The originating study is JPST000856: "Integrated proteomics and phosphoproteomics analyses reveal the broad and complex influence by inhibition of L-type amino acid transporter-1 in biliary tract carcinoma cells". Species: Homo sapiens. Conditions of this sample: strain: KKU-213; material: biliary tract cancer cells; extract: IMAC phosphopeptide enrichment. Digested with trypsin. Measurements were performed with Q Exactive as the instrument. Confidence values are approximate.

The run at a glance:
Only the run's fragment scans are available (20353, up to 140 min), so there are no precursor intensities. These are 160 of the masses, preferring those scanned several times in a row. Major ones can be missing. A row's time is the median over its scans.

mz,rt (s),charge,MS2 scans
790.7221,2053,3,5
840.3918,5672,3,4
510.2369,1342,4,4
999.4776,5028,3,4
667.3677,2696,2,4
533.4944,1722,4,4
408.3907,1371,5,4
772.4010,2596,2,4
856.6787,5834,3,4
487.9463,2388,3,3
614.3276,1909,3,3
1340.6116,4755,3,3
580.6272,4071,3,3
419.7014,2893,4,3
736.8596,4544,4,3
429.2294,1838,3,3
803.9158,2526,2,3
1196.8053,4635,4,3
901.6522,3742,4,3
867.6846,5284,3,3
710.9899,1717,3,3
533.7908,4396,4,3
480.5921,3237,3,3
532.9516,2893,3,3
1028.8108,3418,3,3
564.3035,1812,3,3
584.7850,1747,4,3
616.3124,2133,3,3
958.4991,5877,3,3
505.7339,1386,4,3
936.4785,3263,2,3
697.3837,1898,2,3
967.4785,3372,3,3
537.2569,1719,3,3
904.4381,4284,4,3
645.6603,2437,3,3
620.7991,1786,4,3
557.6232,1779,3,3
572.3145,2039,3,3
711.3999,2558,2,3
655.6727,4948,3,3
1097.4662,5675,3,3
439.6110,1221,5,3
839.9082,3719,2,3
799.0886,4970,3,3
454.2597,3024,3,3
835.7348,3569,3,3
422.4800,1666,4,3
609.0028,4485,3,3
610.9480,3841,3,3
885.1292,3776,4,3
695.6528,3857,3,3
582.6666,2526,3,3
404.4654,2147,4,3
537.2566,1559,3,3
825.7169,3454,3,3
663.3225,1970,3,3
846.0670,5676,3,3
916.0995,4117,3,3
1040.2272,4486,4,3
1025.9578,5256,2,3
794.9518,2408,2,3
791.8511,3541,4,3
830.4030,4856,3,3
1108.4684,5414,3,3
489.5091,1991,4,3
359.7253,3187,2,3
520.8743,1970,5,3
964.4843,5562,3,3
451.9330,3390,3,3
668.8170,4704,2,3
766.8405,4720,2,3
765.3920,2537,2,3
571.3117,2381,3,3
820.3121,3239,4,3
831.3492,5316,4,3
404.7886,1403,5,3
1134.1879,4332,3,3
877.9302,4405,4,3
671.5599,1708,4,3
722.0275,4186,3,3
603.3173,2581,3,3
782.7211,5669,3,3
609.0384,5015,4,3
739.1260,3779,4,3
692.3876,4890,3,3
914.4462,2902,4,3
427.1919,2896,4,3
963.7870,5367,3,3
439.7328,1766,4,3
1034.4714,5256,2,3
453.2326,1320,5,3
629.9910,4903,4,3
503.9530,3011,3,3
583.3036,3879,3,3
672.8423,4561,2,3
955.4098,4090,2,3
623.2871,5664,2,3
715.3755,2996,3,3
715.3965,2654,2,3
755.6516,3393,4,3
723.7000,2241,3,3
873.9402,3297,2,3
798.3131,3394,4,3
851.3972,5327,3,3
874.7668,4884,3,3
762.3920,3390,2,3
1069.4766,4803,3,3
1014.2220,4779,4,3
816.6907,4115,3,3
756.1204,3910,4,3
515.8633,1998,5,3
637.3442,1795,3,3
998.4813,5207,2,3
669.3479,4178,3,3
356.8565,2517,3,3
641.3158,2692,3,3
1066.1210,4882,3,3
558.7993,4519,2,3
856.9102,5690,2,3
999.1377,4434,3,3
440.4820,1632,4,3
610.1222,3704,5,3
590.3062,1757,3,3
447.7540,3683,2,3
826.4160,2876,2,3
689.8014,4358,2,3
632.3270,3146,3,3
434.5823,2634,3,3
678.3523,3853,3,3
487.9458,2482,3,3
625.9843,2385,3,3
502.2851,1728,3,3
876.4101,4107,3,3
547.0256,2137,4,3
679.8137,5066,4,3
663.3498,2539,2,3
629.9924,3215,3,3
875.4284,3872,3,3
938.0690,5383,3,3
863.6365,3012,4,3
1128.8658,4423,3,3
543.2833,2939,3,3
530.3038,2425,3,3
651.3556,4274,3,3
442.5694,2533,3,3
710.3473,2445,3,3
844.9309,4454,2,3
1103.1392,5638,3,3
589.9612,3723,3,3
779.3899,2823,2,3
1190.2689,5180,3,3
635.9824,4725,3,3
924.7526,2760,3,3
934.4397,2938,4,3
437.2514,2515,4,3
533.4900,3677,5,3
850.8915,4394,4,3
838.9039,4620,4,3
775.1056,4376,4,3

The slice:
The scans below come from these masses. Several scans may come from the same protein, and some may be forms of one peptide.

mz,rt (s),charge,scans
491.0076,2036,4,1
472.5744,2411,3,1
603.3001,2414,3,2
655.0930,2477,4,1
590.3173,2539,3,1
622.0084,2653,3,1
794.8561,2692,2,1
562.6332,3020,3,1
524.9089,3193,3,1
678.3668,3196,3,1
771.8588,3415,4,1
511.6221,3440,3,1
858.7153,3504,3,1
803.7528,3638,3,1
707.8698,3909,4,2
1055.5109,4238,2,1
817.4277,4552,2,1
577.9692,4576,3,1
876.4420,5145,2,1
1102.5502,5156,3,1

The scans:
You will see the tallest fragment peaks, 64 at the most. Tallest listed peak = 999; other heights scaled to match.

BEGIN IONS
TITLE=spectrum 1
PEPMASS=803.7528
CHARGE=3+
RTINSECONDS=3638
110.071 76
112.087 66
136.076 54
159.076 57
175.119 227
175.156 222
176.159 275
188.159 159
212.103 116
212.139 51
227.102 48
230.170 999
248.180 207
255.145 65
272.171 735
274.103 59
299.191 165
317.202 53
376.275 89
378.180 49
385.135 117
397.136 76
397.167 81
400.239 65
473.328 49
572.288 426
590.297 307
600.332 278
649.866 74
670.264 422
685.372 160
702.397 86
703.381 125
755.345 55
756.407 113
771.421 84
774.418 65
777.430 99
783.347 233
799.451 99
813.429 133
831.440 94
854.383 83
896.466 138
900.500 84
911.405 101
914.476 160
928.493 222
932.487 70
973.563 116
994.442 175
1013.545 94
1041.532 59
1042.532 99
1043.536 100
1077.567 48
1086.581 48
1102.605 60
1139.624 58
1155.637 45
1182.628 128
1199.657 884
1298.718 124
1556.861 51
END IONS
Ranked matches:
- (tmt)-S(ph)TGDIAGTVVPETNK(tmt)EPR [70%]
- (tmt)-ST(ph)GDIAGTVVPETNK(tmt)EPR [25%]
From: Tight junction protein 2 (TJP2, Q9UDY2)
Assignments under the best match:
m/z 112.09: R-NH3 immonium
m/z 159.08: internal-TG
m/z 175.12: y1
m/z 227.10: internal-PE
m/z 230.17: whole tag
m/z 255.15: y2-NH3
m/z 272.17: y2
m/z 274.10: internal-TGD
m/z 397.17: b1
m/z 400.24: b2-H3PO4
m/z 572.29: b4-H3PO4
m/z 600.33: y8++
m/z 649.87: y9++
m/z 670.26: b4
m/z 685.37: b5-H3PO4
m/z 702.40: internal-ETNK(tmt)
m/z 756.41: b6-H3PO4
m/z 783.35: b5
m/z 799.45: internal-PETNK(tmt)
m/z 813.43: b7-H3PO4
m/z 854.38: b6
m/z 911.41: b7
m/z 914.48: b8-H3PO4
m/z 928.49: internal-PETNK(tmt)E
m/z 973.56: y6
m/z 994.44: b8-H2O
m/z 1013.55: b9-H3PO4
m/z 1102.61: y7
m/z 1182.63: y8-NH3
m/z 1199.66: y8
m/z 1298.72: y9

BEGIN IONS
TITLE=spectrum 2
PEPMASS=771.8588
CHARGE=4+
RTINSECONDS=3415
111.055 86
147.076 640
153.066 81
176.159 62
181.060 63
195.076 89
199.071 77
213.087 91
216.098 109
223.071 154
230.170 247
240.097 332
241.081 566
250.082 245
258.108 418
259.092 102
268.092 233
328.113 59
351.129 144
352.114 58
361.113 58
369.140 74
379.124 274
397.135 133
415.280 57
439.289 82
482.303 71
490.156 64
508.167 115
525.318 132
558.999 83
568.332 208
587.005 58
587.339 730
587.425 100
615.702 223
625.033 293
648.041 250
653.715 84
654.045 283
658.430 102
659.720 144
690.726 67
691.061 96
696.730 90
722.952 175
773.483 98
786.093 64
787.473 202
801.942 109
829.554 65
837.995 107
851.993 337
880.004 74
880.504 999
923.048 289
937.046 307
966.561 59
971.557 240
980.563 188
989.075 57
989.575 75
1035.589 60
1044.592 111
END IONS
Ranked matches:
- (tmt)-K(tmt)LEK(tmt)EEEEGISQES(ph)S(ph)EEEQ [65%]
- (tmt)-K(tmt)LEK(tmt)EEEEGIS(ph)QESS(ph)EEEQ [15%]
- (tmt)-K(tmt)LEK(tmt)EEEEGIS(ph)QES(ph)SEEEQ [15%]
From: High mobility group protein HMG-I/HMG-Y (HMGA1, P17096)
Assignments under the best match:
m/z 147.08: y1
m/z 216.10: internal-SQ
m/z 230.17: whole tag
m/z 258.11: y2-H2O
m/z 259.09: y2-NH3
m/z 415.28: b3++
m/z 439.29: b5+++
m/z 482.30: b6+++
m/z 525.32: b7+++
m/z 568.33: b8+++
m/z 587.34: b9+++
m/z 587.43: b1
m/z 625.03: b10+++
m/z 654.05: b11+++
m/z 658.43: b5++
m/z 696.73: b12+++
m/z 722.95: b6++
m/z 787.47: b7++
m/z 829.55: b3
m/z 851.99: b8++
m/z 880.50: b9++
m/z 937.05: b10++
m/z 971.56: b11-H2O++
m/z 980.56: b11++
m/z 1035.59: b12-H2O++
m/z 1044.59: b12++

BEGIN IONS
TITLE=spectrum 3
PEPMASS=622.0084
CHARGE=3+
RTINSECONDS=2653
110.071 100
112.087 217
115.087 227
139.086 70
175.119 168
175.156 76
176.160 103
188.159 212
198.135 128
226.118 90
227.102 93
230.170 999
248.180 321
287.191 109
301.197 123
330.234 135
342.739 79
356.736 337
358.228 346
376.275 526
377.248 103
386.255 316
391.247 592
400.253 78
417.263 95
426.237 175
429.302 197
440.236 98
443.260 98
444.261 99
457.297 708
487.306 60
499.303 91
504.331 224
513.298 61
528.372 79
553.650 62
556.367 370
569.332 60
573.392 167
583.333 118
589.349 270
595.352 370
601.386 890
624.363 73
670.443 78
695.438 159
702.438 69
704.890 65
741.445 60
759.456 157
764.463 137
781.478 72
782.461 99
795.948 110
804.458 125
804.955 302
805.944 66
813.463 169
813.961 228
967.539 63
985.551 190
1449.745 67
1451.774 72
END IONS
Ranked matches:
- (tmt)-GAVVRS(ph)PEGTPQK(tmt) [99%]
From: Zinc finger C3HC-type protein 1 (ZC3HC1, Q86WB0)
Assignments:
m/z 112.09: R-NH3 immonium
m/z 226.12: internal-PQ
m/z 227.10: internal-PE
m/z 230.17: whole tag
m/z 287.19: b1
m/z 301.20: y3++
m/z 330.23: a2
m/z 356.74: b5++
m/z 358.23: b2
m/z 376.28: y1
m/z 391.25: b6-H3PO4++
m/z 429.30: a3
m/z 440.24: b6++
m/z 457.30: b3
m/z 487.31: y2-NH3
m/z 504.33: y2
m/z 528.37: a4
m/z 556.37: b4
m/z 583.33: b10-H3PO4++
m/z 589.35: p-H3PO4+++
m/z 601.39: y3
m/z 695.44: b5-NH3
m/z 702.44: y4
m/z 741.45: y5-H2O
m/z 759.46: y5
m/z 967.54: y7-H2O
m/z 985.55: y7

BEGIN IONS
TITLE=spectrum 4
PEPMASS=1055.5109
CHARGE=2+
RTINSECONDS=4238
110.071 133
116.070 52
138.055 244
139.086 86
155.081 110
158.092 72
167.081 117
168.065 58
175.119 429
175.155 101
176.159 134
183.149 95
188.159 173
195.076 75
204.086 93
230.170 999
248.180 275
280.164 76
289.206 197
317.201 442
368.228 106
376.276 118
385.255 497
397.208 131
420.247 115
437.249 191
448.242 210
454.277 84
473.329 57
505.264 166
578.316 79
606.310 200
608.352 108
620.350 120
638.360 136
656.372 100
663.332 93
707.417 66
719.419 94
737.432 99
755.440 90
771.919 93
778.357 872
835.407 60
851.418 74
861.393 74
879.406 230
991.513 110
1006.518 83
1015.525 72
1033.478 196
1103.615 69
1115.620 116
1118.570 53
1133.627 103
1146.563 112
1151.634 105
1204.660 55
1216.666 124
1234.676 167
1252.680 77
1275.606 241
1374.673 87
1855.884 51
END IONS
Ranked matches:
- (tmt)-SMGTGDTPGLEVPSS(ph)PLR [98%]
From: Zinc finger C3HC-type protein 1 (ZC3HC1, Q86WB0)
Assignments:
m/z 155.08: internal-PG
m/z 158.09: y1-NH3
m/z 175.12: y1
m/z 230.17: whole tag
m/z 289.21: a1
m/z 317.20: b1
m/z 368.23: y3-NH3
m/z 385.26: y3
m/z 397.21: internal-PGLE
m/z 420.25: a2
m/z 448.24: b2
m/z 454.28: y4-H3PO4
m/z 505.26: b3
m/z 578.32: a4
m/z 606.31: b4
m/z 638.36: y6-H3PO4
m/z 663.33: b5
m/z 737.43: y7-H3PO4
m/z 778.36: b6
m/z 835.41: y7
m/z 861.39: b7-H2O
m/z 879.41: b7
m/z 1006.52: p-H3PO4++
m/z 1033.48: b9
m/z 1118.57: a10
m/z 1133.63: y11-H3PO4
m/z 1146.56: b10
m/z 1234.68: y12-H3PO4
m/z 1275.61: b11
m/z 1374.67: b12

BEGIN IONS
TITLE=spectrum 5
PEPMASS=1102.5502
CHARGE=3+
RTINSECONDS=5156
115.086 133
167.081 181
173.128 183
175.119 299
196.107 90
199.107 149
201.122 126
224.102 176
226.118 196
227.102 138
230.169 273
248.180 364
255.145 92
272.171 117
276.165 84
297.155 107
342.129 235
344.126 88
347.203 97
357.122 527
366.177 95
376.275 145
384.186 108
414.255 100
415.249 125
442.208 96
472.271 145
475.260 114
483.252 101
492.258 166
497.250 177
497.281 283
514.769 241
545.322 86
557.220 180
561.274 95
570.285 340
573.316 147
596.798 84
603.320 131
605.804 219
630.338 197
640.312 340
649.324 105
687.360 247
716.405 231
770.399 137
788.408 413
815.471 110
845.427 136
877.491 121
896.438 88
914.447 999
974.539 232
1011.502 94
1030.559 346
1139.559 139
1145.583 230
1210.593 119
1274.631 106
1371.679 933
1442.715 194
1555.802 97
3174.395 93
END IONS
Ranked matches:
- (tmt)-GGAGTGGTGS(ph)PQASLEILAPEDSQVLQQATR [99%]
From: Angiomotin-like protein 2 (AMOTL2, Q9Y2J4)
Assignments:
m/z 173.13: internal-SL-CO
m/z 175.12: y1
m/z 199.11: internal-PE-CO
m/z 201.12: internal-SL
m/z 226.12: internal-PQ
m/z 227.10: internal-PE
m/z 230.17: whole tag
m/z 276.17: y2
m/z 297.16: internal-PQA
m/z 342.13: internal-PED
m/z 347.20: y3
m/z 384.19: internal-PQAS
m/z 415.25: b3
m/z 472.27: b4
m/z 475.26: y4
m/z 545.32: a5
m/z 557.22: internal-PEDSQ
m/z 573.32: b5
m/z 603.32: y5
m/z 630.34: b6
m/z 687.36: b7
m/z 716.41: y6
m/z 770.40: b8-H2O
m/z 788.41: b8
m/z 815.47: y7
m/z 845.43: b9
m/z 914.45: b10-H3PO4
m/z 1011.50: b11-H3PO4
m/z 1030.56: y9
m/z 1139.56: b12-H3PO4
m/z 1145.58: y10
m/z 1210.59: b13-H3PO4
m/z 1274.63: y11
m/z 1371.68: y12
m/z 1442.72: y13
m/z 1555.80: y14

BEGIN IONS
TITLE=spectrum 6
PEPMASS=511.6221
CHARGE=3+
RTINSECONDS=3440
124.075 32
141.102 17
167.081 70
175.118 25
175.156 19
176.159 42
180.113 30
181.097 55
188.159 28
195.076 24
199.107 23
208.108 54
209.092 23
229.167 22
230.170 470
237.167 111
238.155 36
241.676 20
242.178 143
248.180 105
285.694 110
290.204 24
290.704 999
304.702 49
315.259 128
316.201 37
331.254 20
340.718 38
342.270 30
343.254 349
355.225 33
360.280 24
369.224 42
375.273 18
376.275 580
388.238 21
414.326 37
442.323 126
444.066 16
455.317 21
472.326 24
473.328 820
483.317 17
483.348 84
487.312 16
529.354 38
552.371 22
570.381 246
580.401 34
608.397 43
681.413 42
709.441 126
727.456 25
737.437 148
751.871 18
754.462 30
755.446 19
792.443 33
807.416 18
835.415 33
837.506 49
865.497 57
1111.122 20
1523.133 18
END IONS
Ranked matches:
- (tmt)-LVS(ph)PEQPPK(tmt) [99%]
From: Band 4.1-like protein 2 (EPB41L2, O43491)
Assignments:
m/z 230.17: whole tag
m/z 237.17: y2++
m/z 285.69: y3++
m/z 315.26: a1
m/z 343.25: b1
m/z 376.28: y1
m/z 414.33: a2
m/z 442.32: b2
m/z 455.32: y2-H2O
m/z 473.33: y2
m/z 552.37: y3-H2O
m/z 570.38: y3
m/z 608.40: b4-H3PO4
m/z 681.41: y4-NH3
m/z 737.44: b5-H3PO4
m/z 807.42: a5
m/z 835.42: b5
m/z 865.50: b6-H3PO4

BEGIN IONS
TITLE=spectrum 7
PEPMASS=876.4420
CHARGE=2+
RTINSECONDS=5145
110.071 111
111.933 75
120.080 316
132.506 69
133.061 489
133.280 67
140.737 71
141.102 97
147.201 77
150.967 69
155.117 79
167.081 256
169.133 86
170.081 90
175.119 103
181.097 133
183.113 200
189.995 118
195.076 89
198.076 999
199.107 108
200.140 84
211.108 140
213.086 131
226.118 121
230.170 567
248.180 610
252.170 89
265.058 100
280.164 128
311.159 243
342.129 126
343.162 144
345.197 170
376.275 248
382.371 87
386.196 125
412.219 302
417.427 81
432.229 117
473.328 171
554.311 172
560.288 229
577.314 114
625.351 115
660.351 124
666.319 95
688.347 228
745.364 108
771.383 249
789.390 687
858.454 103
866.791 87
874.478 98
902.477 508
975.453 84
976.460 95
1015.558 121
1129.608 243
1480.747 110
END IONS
Ranked matches:
- (tmt)-DSQQTLINIPS(ph)LN [99%]
From: Tight junction protein 2 (TJP2, Q9UDY2)
Assignments:
m/z 133.06: y1
m/z 230.17: whole tag
m/z 345.20: b1
m/z 412.22: y4-H3PO4
m/z 432.23: b2
m/z 560.29: b3
m/z 660.35: a4
m/z 688.35: b4
m/z 771.38: b5-H2O
m/z 789.39: b5
m/z 874.48: a6
m/z 902.48: b6
m/z 1015.56: b7
m/z 1129.61: b8

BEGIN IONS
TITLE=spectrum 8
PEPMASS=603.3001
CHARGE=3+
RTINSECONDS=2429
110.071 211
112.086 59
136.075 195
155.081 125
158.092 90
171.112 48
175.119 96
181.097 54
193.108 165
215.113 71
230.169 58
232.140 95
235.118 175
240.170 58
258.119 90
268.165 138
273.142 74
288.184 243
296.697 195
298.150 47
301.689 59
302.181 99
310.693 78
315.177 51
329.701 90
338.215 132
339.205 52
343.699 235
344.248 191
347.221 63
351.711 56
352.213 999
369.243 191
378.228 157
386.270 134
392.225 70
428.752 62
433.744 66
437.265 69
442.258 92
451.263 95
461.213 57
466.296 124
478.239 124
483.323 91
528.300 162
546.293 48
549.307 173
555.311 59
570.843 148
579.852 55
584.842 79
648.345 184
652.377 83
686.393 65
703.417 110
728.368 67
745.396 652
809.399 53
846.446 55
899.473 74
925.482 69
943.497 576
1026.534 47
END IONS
Ranked matches:
- (tmt)-RPHT(ph)PTPGIYM(ox)GR [98%]
From: Transformer-2 protein homolog beta (TRA2B, P62995)
Assignments:
m/z 110.07: H immonium
m/z 112.09: R-NH3 immonium
m/z 136.08: Y immonium
m/z 158.09: y1-NH3
m/z 175.12: y1
m/z 215.11: y2-NH3
m/z 230.17: whole tag
m/z 232.14: y2
m/z 268.17: internal-PGI
m/z 301.69: b3-H2O++
m/z 302.18: b3-NH3++
m/z 310.69: b3++
m/z 315.18: y3-CH4SO
m/z 352.21: b4-H3PO4++
m/z 386.27: b1
m/z 451.26: b6-H3PO4++
m/z 466.30: b2-NH3
m/z 478.24: y4-CH4SO
m/z 483.32: b2
m/z 528.30: b8-H3PO4++
m/z 584.84: b9-H3PO4++
m/z 648.35: y6-CH4SO
m/z 703.42: b4-H3PO4
m/z 745.40: y7-CH4SO
m/z 809.40: y7
m/z 846.45: y8-CH4SO
m/z 943.50: y9-CH4SO

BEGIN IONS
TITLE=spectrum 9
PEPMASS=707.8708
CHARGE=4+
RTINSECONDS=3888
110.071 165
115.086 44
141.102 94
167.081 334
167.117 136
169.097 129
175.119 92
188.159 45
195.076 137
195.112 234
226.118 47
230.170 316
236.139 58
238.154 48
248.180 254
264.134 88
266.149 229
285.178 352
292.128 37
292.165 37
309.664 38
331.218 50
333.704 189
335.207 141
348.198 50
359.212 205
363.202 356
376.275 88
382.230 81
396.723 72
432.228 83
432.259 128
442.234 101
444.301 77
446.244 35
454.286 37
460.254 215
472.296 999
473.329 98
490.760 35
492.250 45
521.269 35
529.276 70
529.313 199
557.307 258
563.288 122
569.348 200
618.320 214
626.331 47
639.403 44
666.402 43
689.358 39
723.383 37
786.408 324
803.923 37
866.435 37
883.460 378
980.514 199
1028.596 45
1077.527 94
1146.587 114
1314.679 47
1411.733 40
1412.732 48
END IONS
Ranked matches:
- (tmt)-ELPPPPPAPPPPPAPS(ph)PPPAPATSSR [99%]
From: Histone-lysine N-methyltransferase 2B (KMT2B, Q9UMN6)
Assignments:
m/z 175.12: y1
m/z 230.17: whole tag
m/z 266.15: internal-PPA
m/z 292.17: internal-PPP
m/z 309.66: y6++
m/z 331.22: a1
m/z 359.21: b1
m/z 363.20: internal-PPPA
m/z 442.23: y9++
m/z 444.30: a2
m/z 454.29: b2-H2O
m/z 460.25: internal-PPPPA
m/z 472.30: b2
m/z 490.76: y10++
m/z 521.27: y5
m/z 557.31: internal-PPPPPA
m/z 569.35: b3
m/z 618.32: y6
m/z 666.40: b4
m/z 689.36: y7
m/z 786.41: y8
m/z 866.44: y9-NH3
m/z 883.46: y9
m/z 980.51: y10
m/z 1028.60: b8
m/z 1146.59: y12-H3PO4
m/z 1314.68: y14-H3PO4
m/z 1411.73: y15-H3PO4
m/z 1412.73: y15-H3PO4 isotope

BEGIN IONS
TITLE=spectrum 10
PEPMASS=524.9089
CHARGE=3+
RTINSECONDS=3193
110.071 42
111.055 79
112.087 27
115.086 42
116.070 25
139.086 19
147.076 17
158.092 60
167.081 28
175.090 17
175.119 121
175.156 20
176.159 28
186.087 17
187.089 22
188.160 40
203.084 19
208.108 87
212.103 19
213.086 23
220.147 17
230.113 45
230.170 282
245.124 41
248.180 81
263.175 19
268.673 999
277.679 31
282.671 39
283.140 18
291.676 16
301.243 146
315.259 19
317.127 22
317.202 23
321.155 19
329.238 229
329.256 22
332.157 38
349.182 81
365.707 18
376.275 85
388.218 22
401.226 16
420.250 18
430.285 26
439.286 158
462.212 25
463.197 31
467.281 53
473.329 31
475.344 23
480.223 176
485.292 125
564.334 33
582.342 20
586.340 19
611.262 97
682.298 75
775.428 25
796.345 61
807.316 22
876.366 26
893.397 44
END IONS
Ranked matches:
- (tmt)-VSS(ph)PPNAMMSSR [80%]
- (tmt)-VS(ph)SPPNAMMSSR [15%]
From: Nuclear receptor coactivator 3 (NCOA3, Q9Y6Q9)
Assignments under the best match:
m/z 112.09: R-NH3 immonium
m/z 158.09: y1-NH3
m/z 175.12: y1
m/z 230.17: whole tag
m/z 245.12: y2-NH3
m/z 283.14: internal-PNA
m/z 301.24: a1
m/z 317.13: internal-NAM
m/z 329.24: b1
m/z 332.16: y3-NH3
m/z 349.18: y3
m/z 462.21: y4-H2O
m/z 463.20: y4-NH3
m/z 480.22: y4
m/z 485.29: b3-H3PO4
m/z 582.34: b4-H3PO4
m/z 611.26: y5
m/z 682.30: y6
m/z 796.35: y7
m/z 876.37: y8-NH3
m/z 893.40: y8

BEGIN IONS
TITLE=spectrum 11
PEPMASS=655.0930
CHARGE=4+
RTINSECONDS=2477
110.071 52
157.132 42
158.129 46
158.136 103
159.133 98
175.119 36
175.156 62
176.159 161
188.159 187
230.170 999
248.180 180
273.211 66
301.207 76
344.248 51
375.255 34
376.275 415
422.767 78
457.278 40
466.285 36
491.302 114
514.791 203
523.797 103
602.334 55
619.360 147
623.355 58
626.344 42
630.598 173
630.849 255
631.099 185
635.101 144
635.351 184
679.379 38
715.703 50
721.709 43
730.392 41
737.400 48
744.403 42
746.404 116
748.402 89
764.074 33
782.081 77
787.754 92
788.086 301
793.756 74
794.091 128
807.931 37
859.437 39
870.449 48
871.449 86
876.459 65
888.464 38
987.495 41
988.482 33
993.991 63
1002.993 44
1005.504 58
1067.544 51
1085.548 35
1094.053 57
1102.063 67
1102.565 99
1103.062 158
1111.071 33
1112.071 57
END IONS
Ranked matches:
- (tmt)-AGK(tmt)ES(ph)DEK(tmt)EQEQDK(tmt) [99%]
From: Pre-mRNA-processing factor 40 homolog B (PRPF40B, Q6NWY9)
Assignments:
m/z 230.17: whole tag
m/z 273.21: a1
m/z 301.21: b1
m/z 376.28: y1
m/z 422.77: b4++
m/z 457.28: b5-H3PO4++
m/z 491.30: y2
m/z 514.79: b6-H3PO4++
m/z 602.33: y3-NH3
m/z 619.36: y3
m/z 630.60: p-H3PO4++++
m/z 630.85: p-H3PO4++++ isotope
m/z 631.10: p-H3PO4++++ 2nd isotope
m/z 730.39: y4-H2O
m/z 737.40: y8-H2O++
m/z 744.40: internal-EK(tmt)EQ
m/z 746.40: y8++
m/z 748.40: y4
m/z 859.44: y5-NH3
m/z 871.45: b9++
m/z 876.46: y5
m/z 987.50: y6-H2O
m/z 988.48: y6-NH3
m/z 1005.50: y6

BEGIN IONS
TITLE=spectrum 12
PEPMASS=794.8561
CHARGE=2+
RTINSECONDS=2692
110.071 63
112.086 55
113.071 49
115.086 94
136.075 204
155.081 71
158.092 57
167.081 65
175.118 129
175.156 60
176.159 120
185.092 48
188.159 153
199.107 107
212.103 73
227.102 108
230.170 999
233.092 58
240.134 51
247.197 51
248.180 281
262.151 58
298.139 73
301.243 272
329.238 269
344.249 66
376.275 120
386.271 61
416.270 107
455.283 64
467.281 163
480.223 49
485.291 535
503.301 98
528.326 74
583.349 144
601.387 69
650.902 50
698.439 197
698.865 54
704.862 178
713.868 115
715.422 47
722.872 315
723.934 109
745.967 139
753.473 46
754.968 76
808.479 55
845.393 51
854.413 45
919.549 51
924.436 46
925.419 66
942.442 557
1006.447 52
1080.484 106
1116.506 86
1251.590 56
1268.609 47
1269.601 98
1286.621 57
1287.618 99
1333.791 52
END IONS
Ranked matches:
- (tmt)-VSS(ph)PPNAM(ox)MSSR [90%]
- (tmt)-VSS(ph)PPNAMM(ox)SSR [5%]
From: Nuclear receptor coactivator 3 (NCOA3, Q9Y6Q9)
Assignments under the best match:
m/z 112.09: R-NH3 immonium
m/z 158.09: y1-NH3
m/z 175.12: y1
m/z 230.17: whole tag
m/z 262.15: y2
m/z 301.24: a1
m/z 329.24: b1
m/z 416.27: b2
m/z 480.22: y4
m/z 485.29: b3-H3PO4
m/z 845.39: y8-CH4SO
m/z 942.44: y9-CH4SO
m/z 1006.45: y9

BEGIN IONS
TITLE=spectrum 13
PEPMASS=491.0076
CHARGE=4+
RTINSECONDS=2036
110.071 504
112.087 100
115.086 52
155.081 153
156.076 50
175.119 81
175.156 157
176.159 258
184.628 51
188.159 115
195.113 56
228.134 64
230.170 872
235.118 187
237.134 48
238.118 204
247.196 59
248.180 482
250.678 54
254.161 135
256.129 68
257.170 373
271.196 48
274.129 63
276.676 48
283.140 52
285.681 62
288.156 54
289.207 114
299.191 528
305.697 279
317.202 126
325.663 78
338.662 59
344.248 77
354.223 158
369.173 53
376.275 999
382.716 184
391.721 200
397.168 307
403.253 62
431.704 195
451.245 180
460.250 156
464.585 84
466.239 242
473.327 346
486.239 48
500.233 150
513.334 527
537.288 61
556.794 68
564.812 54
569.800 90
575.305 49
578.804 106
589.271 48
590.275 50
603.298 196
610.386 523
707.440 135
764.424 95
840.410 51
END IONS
Ranked matches:
- (tmt)-S(ph)PRPDHPGTPPHK(tmt) [99%]
From: Wee1-like protein kinase (WEE1, P30291)
Assignments:
m/z 110.07: H immonium
m/z 112.09: R-NH3 immonium
m/z 155.08: internal-PG
m/z 195.11: internal-PP
m/z 230.17: whole tag
m/z 235.12: internal-HP
m/z 238.12: internal-PGT-H2O
m/z 254.16: internal-PR
m/z 256.13: internal-PGT
m/z 257.17: y2++
m/z 276.68: b3-H3PO4++
m/z 305.70: y3++
m/z 325.66: b3++
m/z 354.22: y4++
m/z 369.17: a1
m/z 376.28: y1
m/z 382.72: b5-H3PO4++
m/z 397.17: b1
m/z 431.70: b5++
m/z 451.25: b6-H3PO4++
m/z 466.24: internal-PRPD
m/z 500.23: b6++
m/z 513.33: y2
m/z 578.80: b9-H3PO4++
m/z 603.30: internal-PRPDH
m/z 610.39: y3
m/z 707.44: y4
m/z 764.42: b5-H3PO4

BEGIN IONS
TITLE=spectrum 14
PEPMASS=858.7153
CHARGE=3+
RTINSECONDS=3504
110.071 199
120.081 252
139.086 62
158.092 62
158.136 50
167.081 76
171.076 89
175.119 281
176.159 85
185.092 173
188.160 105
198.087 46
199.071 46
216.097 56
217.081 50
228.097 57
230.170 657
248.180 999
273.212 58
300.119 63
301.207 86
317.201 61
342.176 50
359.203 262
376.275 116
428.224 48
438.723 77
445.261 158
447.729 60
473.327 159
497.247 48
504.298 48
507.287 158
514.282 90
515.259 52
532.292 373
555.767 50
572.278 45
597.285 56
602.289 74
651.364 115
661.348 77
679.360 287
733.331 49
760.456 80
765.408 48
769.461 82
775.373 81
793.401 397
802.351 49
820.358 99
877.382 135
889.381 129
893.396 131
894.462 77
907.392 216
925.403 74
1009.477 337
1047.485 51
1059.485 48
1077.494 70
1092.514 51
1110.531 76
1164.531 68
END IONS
Ranked matches:
- (tmt)-SQSFNTDTTTSGISSMSSS(ph)PSR [95%]
From: Rapamycin-insensitive companion of mTOR (RICTOR, Q6R327)
Assignments:
m/z 120.08: F immonium
m/z 158.09: y1-NH3
m/z 167.08: internal-PS-H2O
m/z 175.12: y1
m/z 185.09: internal-PS
m/z 198.09: internal-QS-H2O
m/z 199.07: internal-TD-H2O
m/z 216.10: internal-QS
m/z 217.08: internal-TD
m/z 230.17: whole tag
m/z 317.20: b1
m/z 342.18: y3-NH3
m/z 359.20: y3
m/z 428.22: y4-H3PO4
m/z 445.26: b2
m/z 504.30: a3
m/z 514.28: b3-H2O
m/z 532.29: b3
m/z 602.29: y6-H3PO4
m/z 651.36: a4
m/z 661.35: b4-H2O
m/z 679.36: b4
m/z 733.33: y7-H3PO4
m/z 765.41: a5
m/z 793.40: b5
m/z 820.36: y8-H3PO4
m/z 907.39: y9-H3PO4
m/z 1009.48: b7
m/z 1077.49: y11-H3PO4
m/z 1092.51: b8-H2O
m/z 1110.53: b8
m/z 1164.53: y12-H3PO4

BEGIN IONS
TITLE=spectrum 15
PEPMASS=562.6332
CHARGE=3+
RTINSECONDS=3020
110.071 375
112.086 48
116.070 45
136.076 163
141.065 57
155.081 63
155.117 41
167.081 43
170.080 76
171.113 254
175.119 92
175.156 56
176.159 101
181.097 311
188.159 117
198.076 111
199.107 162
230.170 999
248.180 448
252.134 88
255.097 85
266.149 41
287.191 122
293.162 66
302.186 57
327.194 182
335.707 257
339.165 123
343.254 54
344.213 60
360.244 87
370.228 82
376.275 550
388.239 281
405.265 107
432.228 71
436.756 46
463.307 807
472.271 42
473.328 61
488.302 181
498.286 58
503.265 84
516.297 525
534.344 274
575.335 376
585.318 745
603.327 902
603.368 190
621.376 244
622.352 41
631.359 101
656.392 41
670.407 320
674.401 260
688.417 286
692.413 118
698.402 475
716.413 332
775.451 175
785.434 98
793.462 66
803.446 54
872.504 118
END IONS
Ranked matches:
- (tmt)-GTQSLPT(ph)ASASK(tmt) [85%]
- (tmt)-GTQSLPTAS(ph)ASK(tmt) [10%]
From: Lipid droplet-regulating VLDL assembly factor AUP1 (AUP1, Q9Y679)
Assignments under the best match:
m/z 230.17: whole tag
m/z 287.19: b1
m/z 302.19: y4-H2O++
m/z 360.24: a2
m/z 370.23: b2-H2O
m/z 376.28: y1
m/z 388.24: b2
m/z 436.76: y7-H3PO4++
m/z 463.31: y2
m/z 488.30: a3
m/z 498.29: b3-H2O
m/z 516.30: b3
m/z 534.34: y3
m/z 575.34: a4
m/z 585.32: b4-H2O
m/z 603.33: b4
m/z 603.37: y4-H2O
m/z 621.38: y4
m/z 674.40: y5-H2O
m/z 688.42: a5
m/z 692.41: y5
m/z 698.40: b5-H2O
m/z 716.41: b5
m/z 775.45: y6-H3PO4
m/z 872.50: y7-H3PO4

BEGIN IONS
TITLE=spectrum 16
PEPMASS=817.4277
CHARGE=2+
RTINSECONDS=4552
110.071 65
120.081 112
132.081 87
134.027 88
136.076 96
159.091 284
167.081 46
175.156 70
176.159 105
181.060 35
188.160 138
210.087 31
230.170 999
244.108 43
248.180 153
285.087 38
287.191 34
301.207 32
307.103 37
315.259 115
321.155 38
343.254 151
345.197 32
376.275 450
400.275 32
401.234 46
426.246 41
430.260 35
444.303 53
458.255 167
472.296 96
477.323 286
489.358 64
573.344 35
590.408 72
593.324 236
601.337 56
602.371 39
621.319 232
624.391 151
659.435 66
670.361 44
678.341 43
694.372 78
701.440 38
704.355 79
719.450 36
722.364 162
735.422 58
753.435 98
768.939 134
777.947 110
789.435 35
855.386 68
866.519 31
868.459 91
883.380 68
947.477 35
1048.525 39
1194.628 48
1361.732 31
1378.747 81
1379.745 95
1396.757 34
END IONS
Ranked matches:
- (tmt)-LEES(ph)FETLK(tmt) [99%]
From: Transmembrane and coiled-coil domains protein 1 (TMCC1, O94876)
Assignments:
m/z 120.08: F immonium
m/z 230.17: whole tag
m/z 315.26: a1
m/z 343.25: b1
m/z 376.28: y1
m/z 444.30: a2
m/z 472.30: b2
m/z 489.36: y2
m/z 573.34: a3
m/z 590.41: y3
m/z 601.34: b3
m/z 670.36: b4-H3PO4
m/z 701.44: y4-H2O
m/z 719.45: y4
m/z 866.52: y5

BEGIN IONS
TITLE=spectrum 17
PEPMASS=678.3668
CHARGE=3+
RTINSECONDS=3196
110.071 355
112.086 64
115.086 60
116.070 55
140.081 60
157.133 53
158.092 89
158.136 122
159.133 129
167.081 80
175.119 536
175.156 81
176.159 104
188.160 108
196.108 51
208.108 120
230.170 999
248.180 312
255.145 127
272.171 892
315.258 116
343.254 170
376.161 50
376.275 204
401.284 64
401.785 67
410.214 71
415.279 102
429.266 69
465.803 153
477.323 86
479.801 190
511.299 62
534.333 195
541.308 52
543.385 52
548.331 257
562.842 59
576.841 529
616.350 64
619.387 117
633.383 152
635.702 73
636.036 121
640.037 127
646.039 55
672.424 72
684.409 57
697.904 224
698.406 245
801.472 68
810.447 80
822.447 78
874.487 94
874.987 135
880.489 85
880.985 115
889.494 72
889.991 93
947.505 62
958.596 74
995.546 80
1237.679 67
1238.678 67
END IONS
Ranked matches:
- (tmt)-LK(tmt)EEHGIELSS(ph)PR [95%]
From: Chromodomain-helicase-DNA-binding protein 2 (CHD2, O14647)
Assignments:
m/z 110.07: H immonium
m/z 112.09: R-NH3 immonium
m/z 158.09: y1-NH3
m/z 175.12: y1
m/z 230.17: whole tag
m/z 255.15: y2-NH3
m/z 272.17: y2
m/z 315.26: a1
m/z 343.25: b1
m/z 415.28: b3++
m/z 479.80: b4++
m/z 541.31: y5-H3PO4
m/z 548.33: b5++
m/z 576.84: b6++
m/z 616.35: internal-K(tmt)EE
m/z 633.38: b7++
m/z 697.90: b8++
m/z 698.41: b8++ isotope
m/z 958.60: b4

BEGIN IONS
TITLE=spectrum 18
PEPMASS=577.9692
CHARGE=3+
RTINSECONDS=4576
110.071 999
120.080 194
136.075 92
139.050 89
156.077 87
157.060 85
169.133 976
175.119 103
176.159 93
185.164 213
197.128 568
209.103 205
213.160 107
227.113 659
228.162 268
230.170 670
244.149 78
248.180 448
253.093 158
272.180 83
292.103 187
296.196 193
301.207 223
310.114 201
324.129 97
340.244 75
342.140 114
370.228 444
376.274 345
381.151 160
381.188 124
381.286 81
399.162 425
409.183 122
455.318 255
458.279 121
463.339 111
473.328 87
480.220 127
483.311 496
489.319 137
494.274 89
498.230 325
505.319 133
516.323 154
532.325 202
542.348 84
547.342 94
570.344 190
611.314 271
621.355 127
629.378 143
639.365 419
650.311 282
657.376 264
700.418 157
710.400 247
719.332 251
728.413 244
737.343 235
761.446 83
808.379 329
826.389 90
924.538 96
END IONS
Ranked matches:
- (tmt)-AS(ph)LSSAPVVLVGDHA [99%]
From: MAP kinase-interacting serine/threonine-protein kinase 2 (MKNK2, Q9HBH9)
Assignments:
m/z 110.07: H immonium
m/z 169.13: internal-PV-CO
m/z 185.16: internal-VL-CO
m/z 197.13: internal-PV
m/z 209.10: y2-H2O
m/z 213.16: internal-VL
m/z 227.11: y2
m/z 230.17: whole tag
m/z 253.09: internal-DH
m/z 296.20: internal-PVV
m/z 301.21: b1
m/z 310.11: internal-GDH
m/z 324.13: y3-H2O
m/z 342.14: y3
m/z 370.23: b2-H3PO4
m/z 381.15: y4-H2O
m/z 399.16: y4
m/z 409.18: internal-VGDH
m/z 480.22: y5-H2O
m/z 483.31: b3-H3PO4
m/z 498.23: y5
m/z 570.34: b4-H3PO4
m/z 611.31: y6
m/z 650.31: b4-H2O
m/z 657.38: b5-H3PO4
m/z 728.41: b6-H3PO4
m/z 737.34: b5-H2O
m/z 808.38: b6-H2O
m/z 826.39: b6
m/z 924.54: b8-H3PO4

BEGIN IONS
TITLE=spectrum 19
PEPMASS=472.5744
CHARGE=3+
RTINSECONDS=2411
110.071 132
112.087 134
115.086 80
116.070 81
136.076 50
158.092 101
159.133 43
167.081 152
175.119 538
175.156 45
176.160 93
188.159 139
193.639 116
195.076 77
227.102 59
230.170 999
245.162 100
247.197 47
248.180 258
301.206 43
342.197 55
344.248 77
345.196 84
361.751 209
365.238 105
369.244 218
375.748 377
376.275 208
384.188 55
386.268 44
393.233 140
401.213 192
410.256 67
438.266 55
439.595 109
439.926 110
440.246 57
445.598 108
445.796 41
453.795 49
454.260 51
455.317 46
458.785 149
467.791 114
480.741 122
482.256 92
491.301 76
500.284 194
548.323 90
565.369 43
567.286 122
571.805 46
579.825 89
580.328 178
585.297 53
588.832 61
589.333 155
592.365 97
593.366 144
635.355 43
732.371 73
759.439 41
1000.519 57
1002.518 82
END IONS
Ranked matches:
- (tmt)-RMPS(ph)SGDK(tmt) [90%]
From: Macrophage immunometabolism regulator (MACIR, Q96GV9)
Assignments:
m/z 112.09: R-NH3 immonium
m/z 193.64: b1++
m/z 230.17: whole tag
m/z 342.20: b4-H3PO4++
m/z 376.28: y1
m/z 386.27: b1
m/z 401.21: y6-H3PO4++
m/z 491.30: y2
m/z 500.28: b2-NH3
m/z 548.32: y3
m/z 635.36: y4

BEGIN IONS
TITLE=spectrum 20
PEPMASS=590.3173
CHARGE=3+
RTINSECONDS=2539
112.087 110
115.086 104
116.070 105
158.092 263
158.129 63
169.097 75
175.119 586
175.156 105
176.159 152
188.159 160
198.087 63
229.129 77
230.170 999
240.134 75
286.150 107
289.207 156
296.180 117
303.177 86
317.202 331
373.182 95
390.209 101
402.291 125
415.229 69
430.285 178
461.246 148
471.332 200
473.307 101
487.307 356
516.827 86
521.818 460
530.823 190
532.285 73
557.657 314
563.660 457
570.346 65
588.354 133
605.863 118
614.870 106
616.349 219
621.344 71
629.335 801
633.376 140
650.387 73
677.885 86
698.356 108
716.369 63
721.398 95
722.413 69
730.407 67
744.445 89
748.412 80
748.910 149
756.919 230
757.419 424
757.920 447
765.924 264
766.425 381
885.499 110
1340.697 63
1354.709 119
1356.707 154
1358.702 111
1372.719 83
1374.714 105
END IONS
Ranked matches:
- (tmt)-SLGEK(tmt)S(ph)PAASGAR [99%]
From: Surfeit locus protein 6 (SURF6, O75683)
Assignments:
m/z 112.09: R-NH3 immonium
m/z 158.09: y1-NH3
m/z 169.10: internal-PA
m/z 175.12: y1
m/z 229.13: y2-NH3
m/z 230.17: whole tag
m/z 240.13: internal-PAA
m/z 286.15: y3-NH3
m/z 289.21: a1
m/z 303.18: y3
m/z 317.20: b1
m/z 373.18: y4-NH3
m/z 390.21: y4
m/z 402.29: a2
m/z 430.29: b2
m/z 461.25: y5
m/z 487.31: b3
m/z 521.82: b6-H3PO4++
m/z 532.29: y6
m/z 557.66: p-H3PO4+++
m/z 570.35: b7-H3PO4++
m/z 588.35: a4
m/z 605.86: b8-H3PO4++
m/z 616.35: b4
m/z 621.34: y11-H3PO4++
m/z 629.34: y7
m/z 677.89: y12-H3PO4++
m/z 698.36: y8-H3PO4

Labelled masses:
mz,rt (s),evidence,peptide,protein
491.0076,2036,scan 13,(tmt)-S(ph)PRPDHPGTPPHK(tmt),WEE1
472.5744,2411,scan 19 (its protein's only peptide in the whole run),(tmt)-RMPS(ph)SGDK(tmt),MACIR (rests on one peptide)
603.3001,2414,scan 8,(tmt)-RPHT(ph)PTPGIYM(ox)GR,TRA2B
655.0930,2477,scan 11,(tmt)-AGK(tmt)ES(ph)DEK(tmt)EQEQDK(tmt),PRPF40B
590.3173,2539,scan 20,(tmt)-SLGEK(tmt)S(ph)PAASGAR,SURF6
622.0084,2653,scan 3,(tmt)-GAVVRS(ph)PEGTPQK(tmt),ZC3HC1
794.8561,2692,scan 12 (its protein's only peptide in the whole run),(tmt)-VSS(ph)PPNAM(ox)MSSR (site uncertain),NCOA3 (rests on one peptide)
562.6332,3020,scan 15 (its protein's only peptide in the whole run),(tmt)-GTQSLPT(ph)ASASK(tmt) (site uncertain),AUP1 (rests on one peptide)
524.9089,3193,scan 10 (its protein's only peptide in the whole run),(tmt)-VSS(ph)PPNAMMSSR (site uncertain),NCOA3 (rests on one peptide)
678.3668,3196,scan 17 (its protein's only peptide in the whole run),(tmt)-LK(tmt)EEHGIELSS(ph)PR,CHD2 (rests on one peptide)
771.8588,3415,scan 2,(tmt)-K(tmt)LEK(tmt)EEEEGISQES(ph)S(ph)EEEQ (site uncertain),HMGA1
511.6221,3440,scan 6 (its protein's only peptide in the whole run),(tmt)-LVS(ph)PEQPPK(tmt),EPB41L2 (rests on one peptide)
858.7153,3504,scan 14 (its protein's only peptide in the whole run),(tmt)-SQSFNTDTTTSGISSMSSS(ph)PSR,RICTOR (rests on one peptide)
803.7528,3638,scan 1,(tmt)-S(ph)TGDIAGTVVPETNK(tmt)EPR (site uncertain),TJP2
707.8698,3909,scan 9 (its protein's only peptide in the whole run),(tmt)-ELPPPPPAPPPPPAPS(ph)PPPAPATSSR,KMT2B (rests on one peptide)
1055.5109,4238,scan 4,(tmt)-SMGTGDTPGLEVPSS(ph)PLR,ZC3HC1
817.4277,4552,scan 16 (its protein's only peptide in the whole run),(tmt)-LEES(ph)FETLK(tmt),TMCC1 (rests on one peptide)
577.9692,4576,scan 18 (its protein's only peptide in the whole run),(tmt)-AS(ph)LSSAPVVLVGDHA,MKNK2 (rests on one peptide)
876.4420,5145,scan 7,(tmt)-DSQQTLINIPS(ph)LN,TJP2
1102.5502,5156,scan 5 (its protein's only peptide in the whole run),(tmt)-GGAGTGGTGS(ph)PQASLEILAPEDSQVLQQATR,AMOTL2 (rests on one peptide)

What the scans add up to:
- Scans 1 and 7: 2 peptides of Tight junction protein 2 (TJP2, Q9UDY2). These scans cover residues 384-396 and 461-478 of its 1190 residues.
- Scans 3 and 4: 2 peptides of Zinc finger C3HC-type protein 1 (ZC3HC1, Q86WB0). These scans cover residues 19-31 and 381-398 of its 502 residues.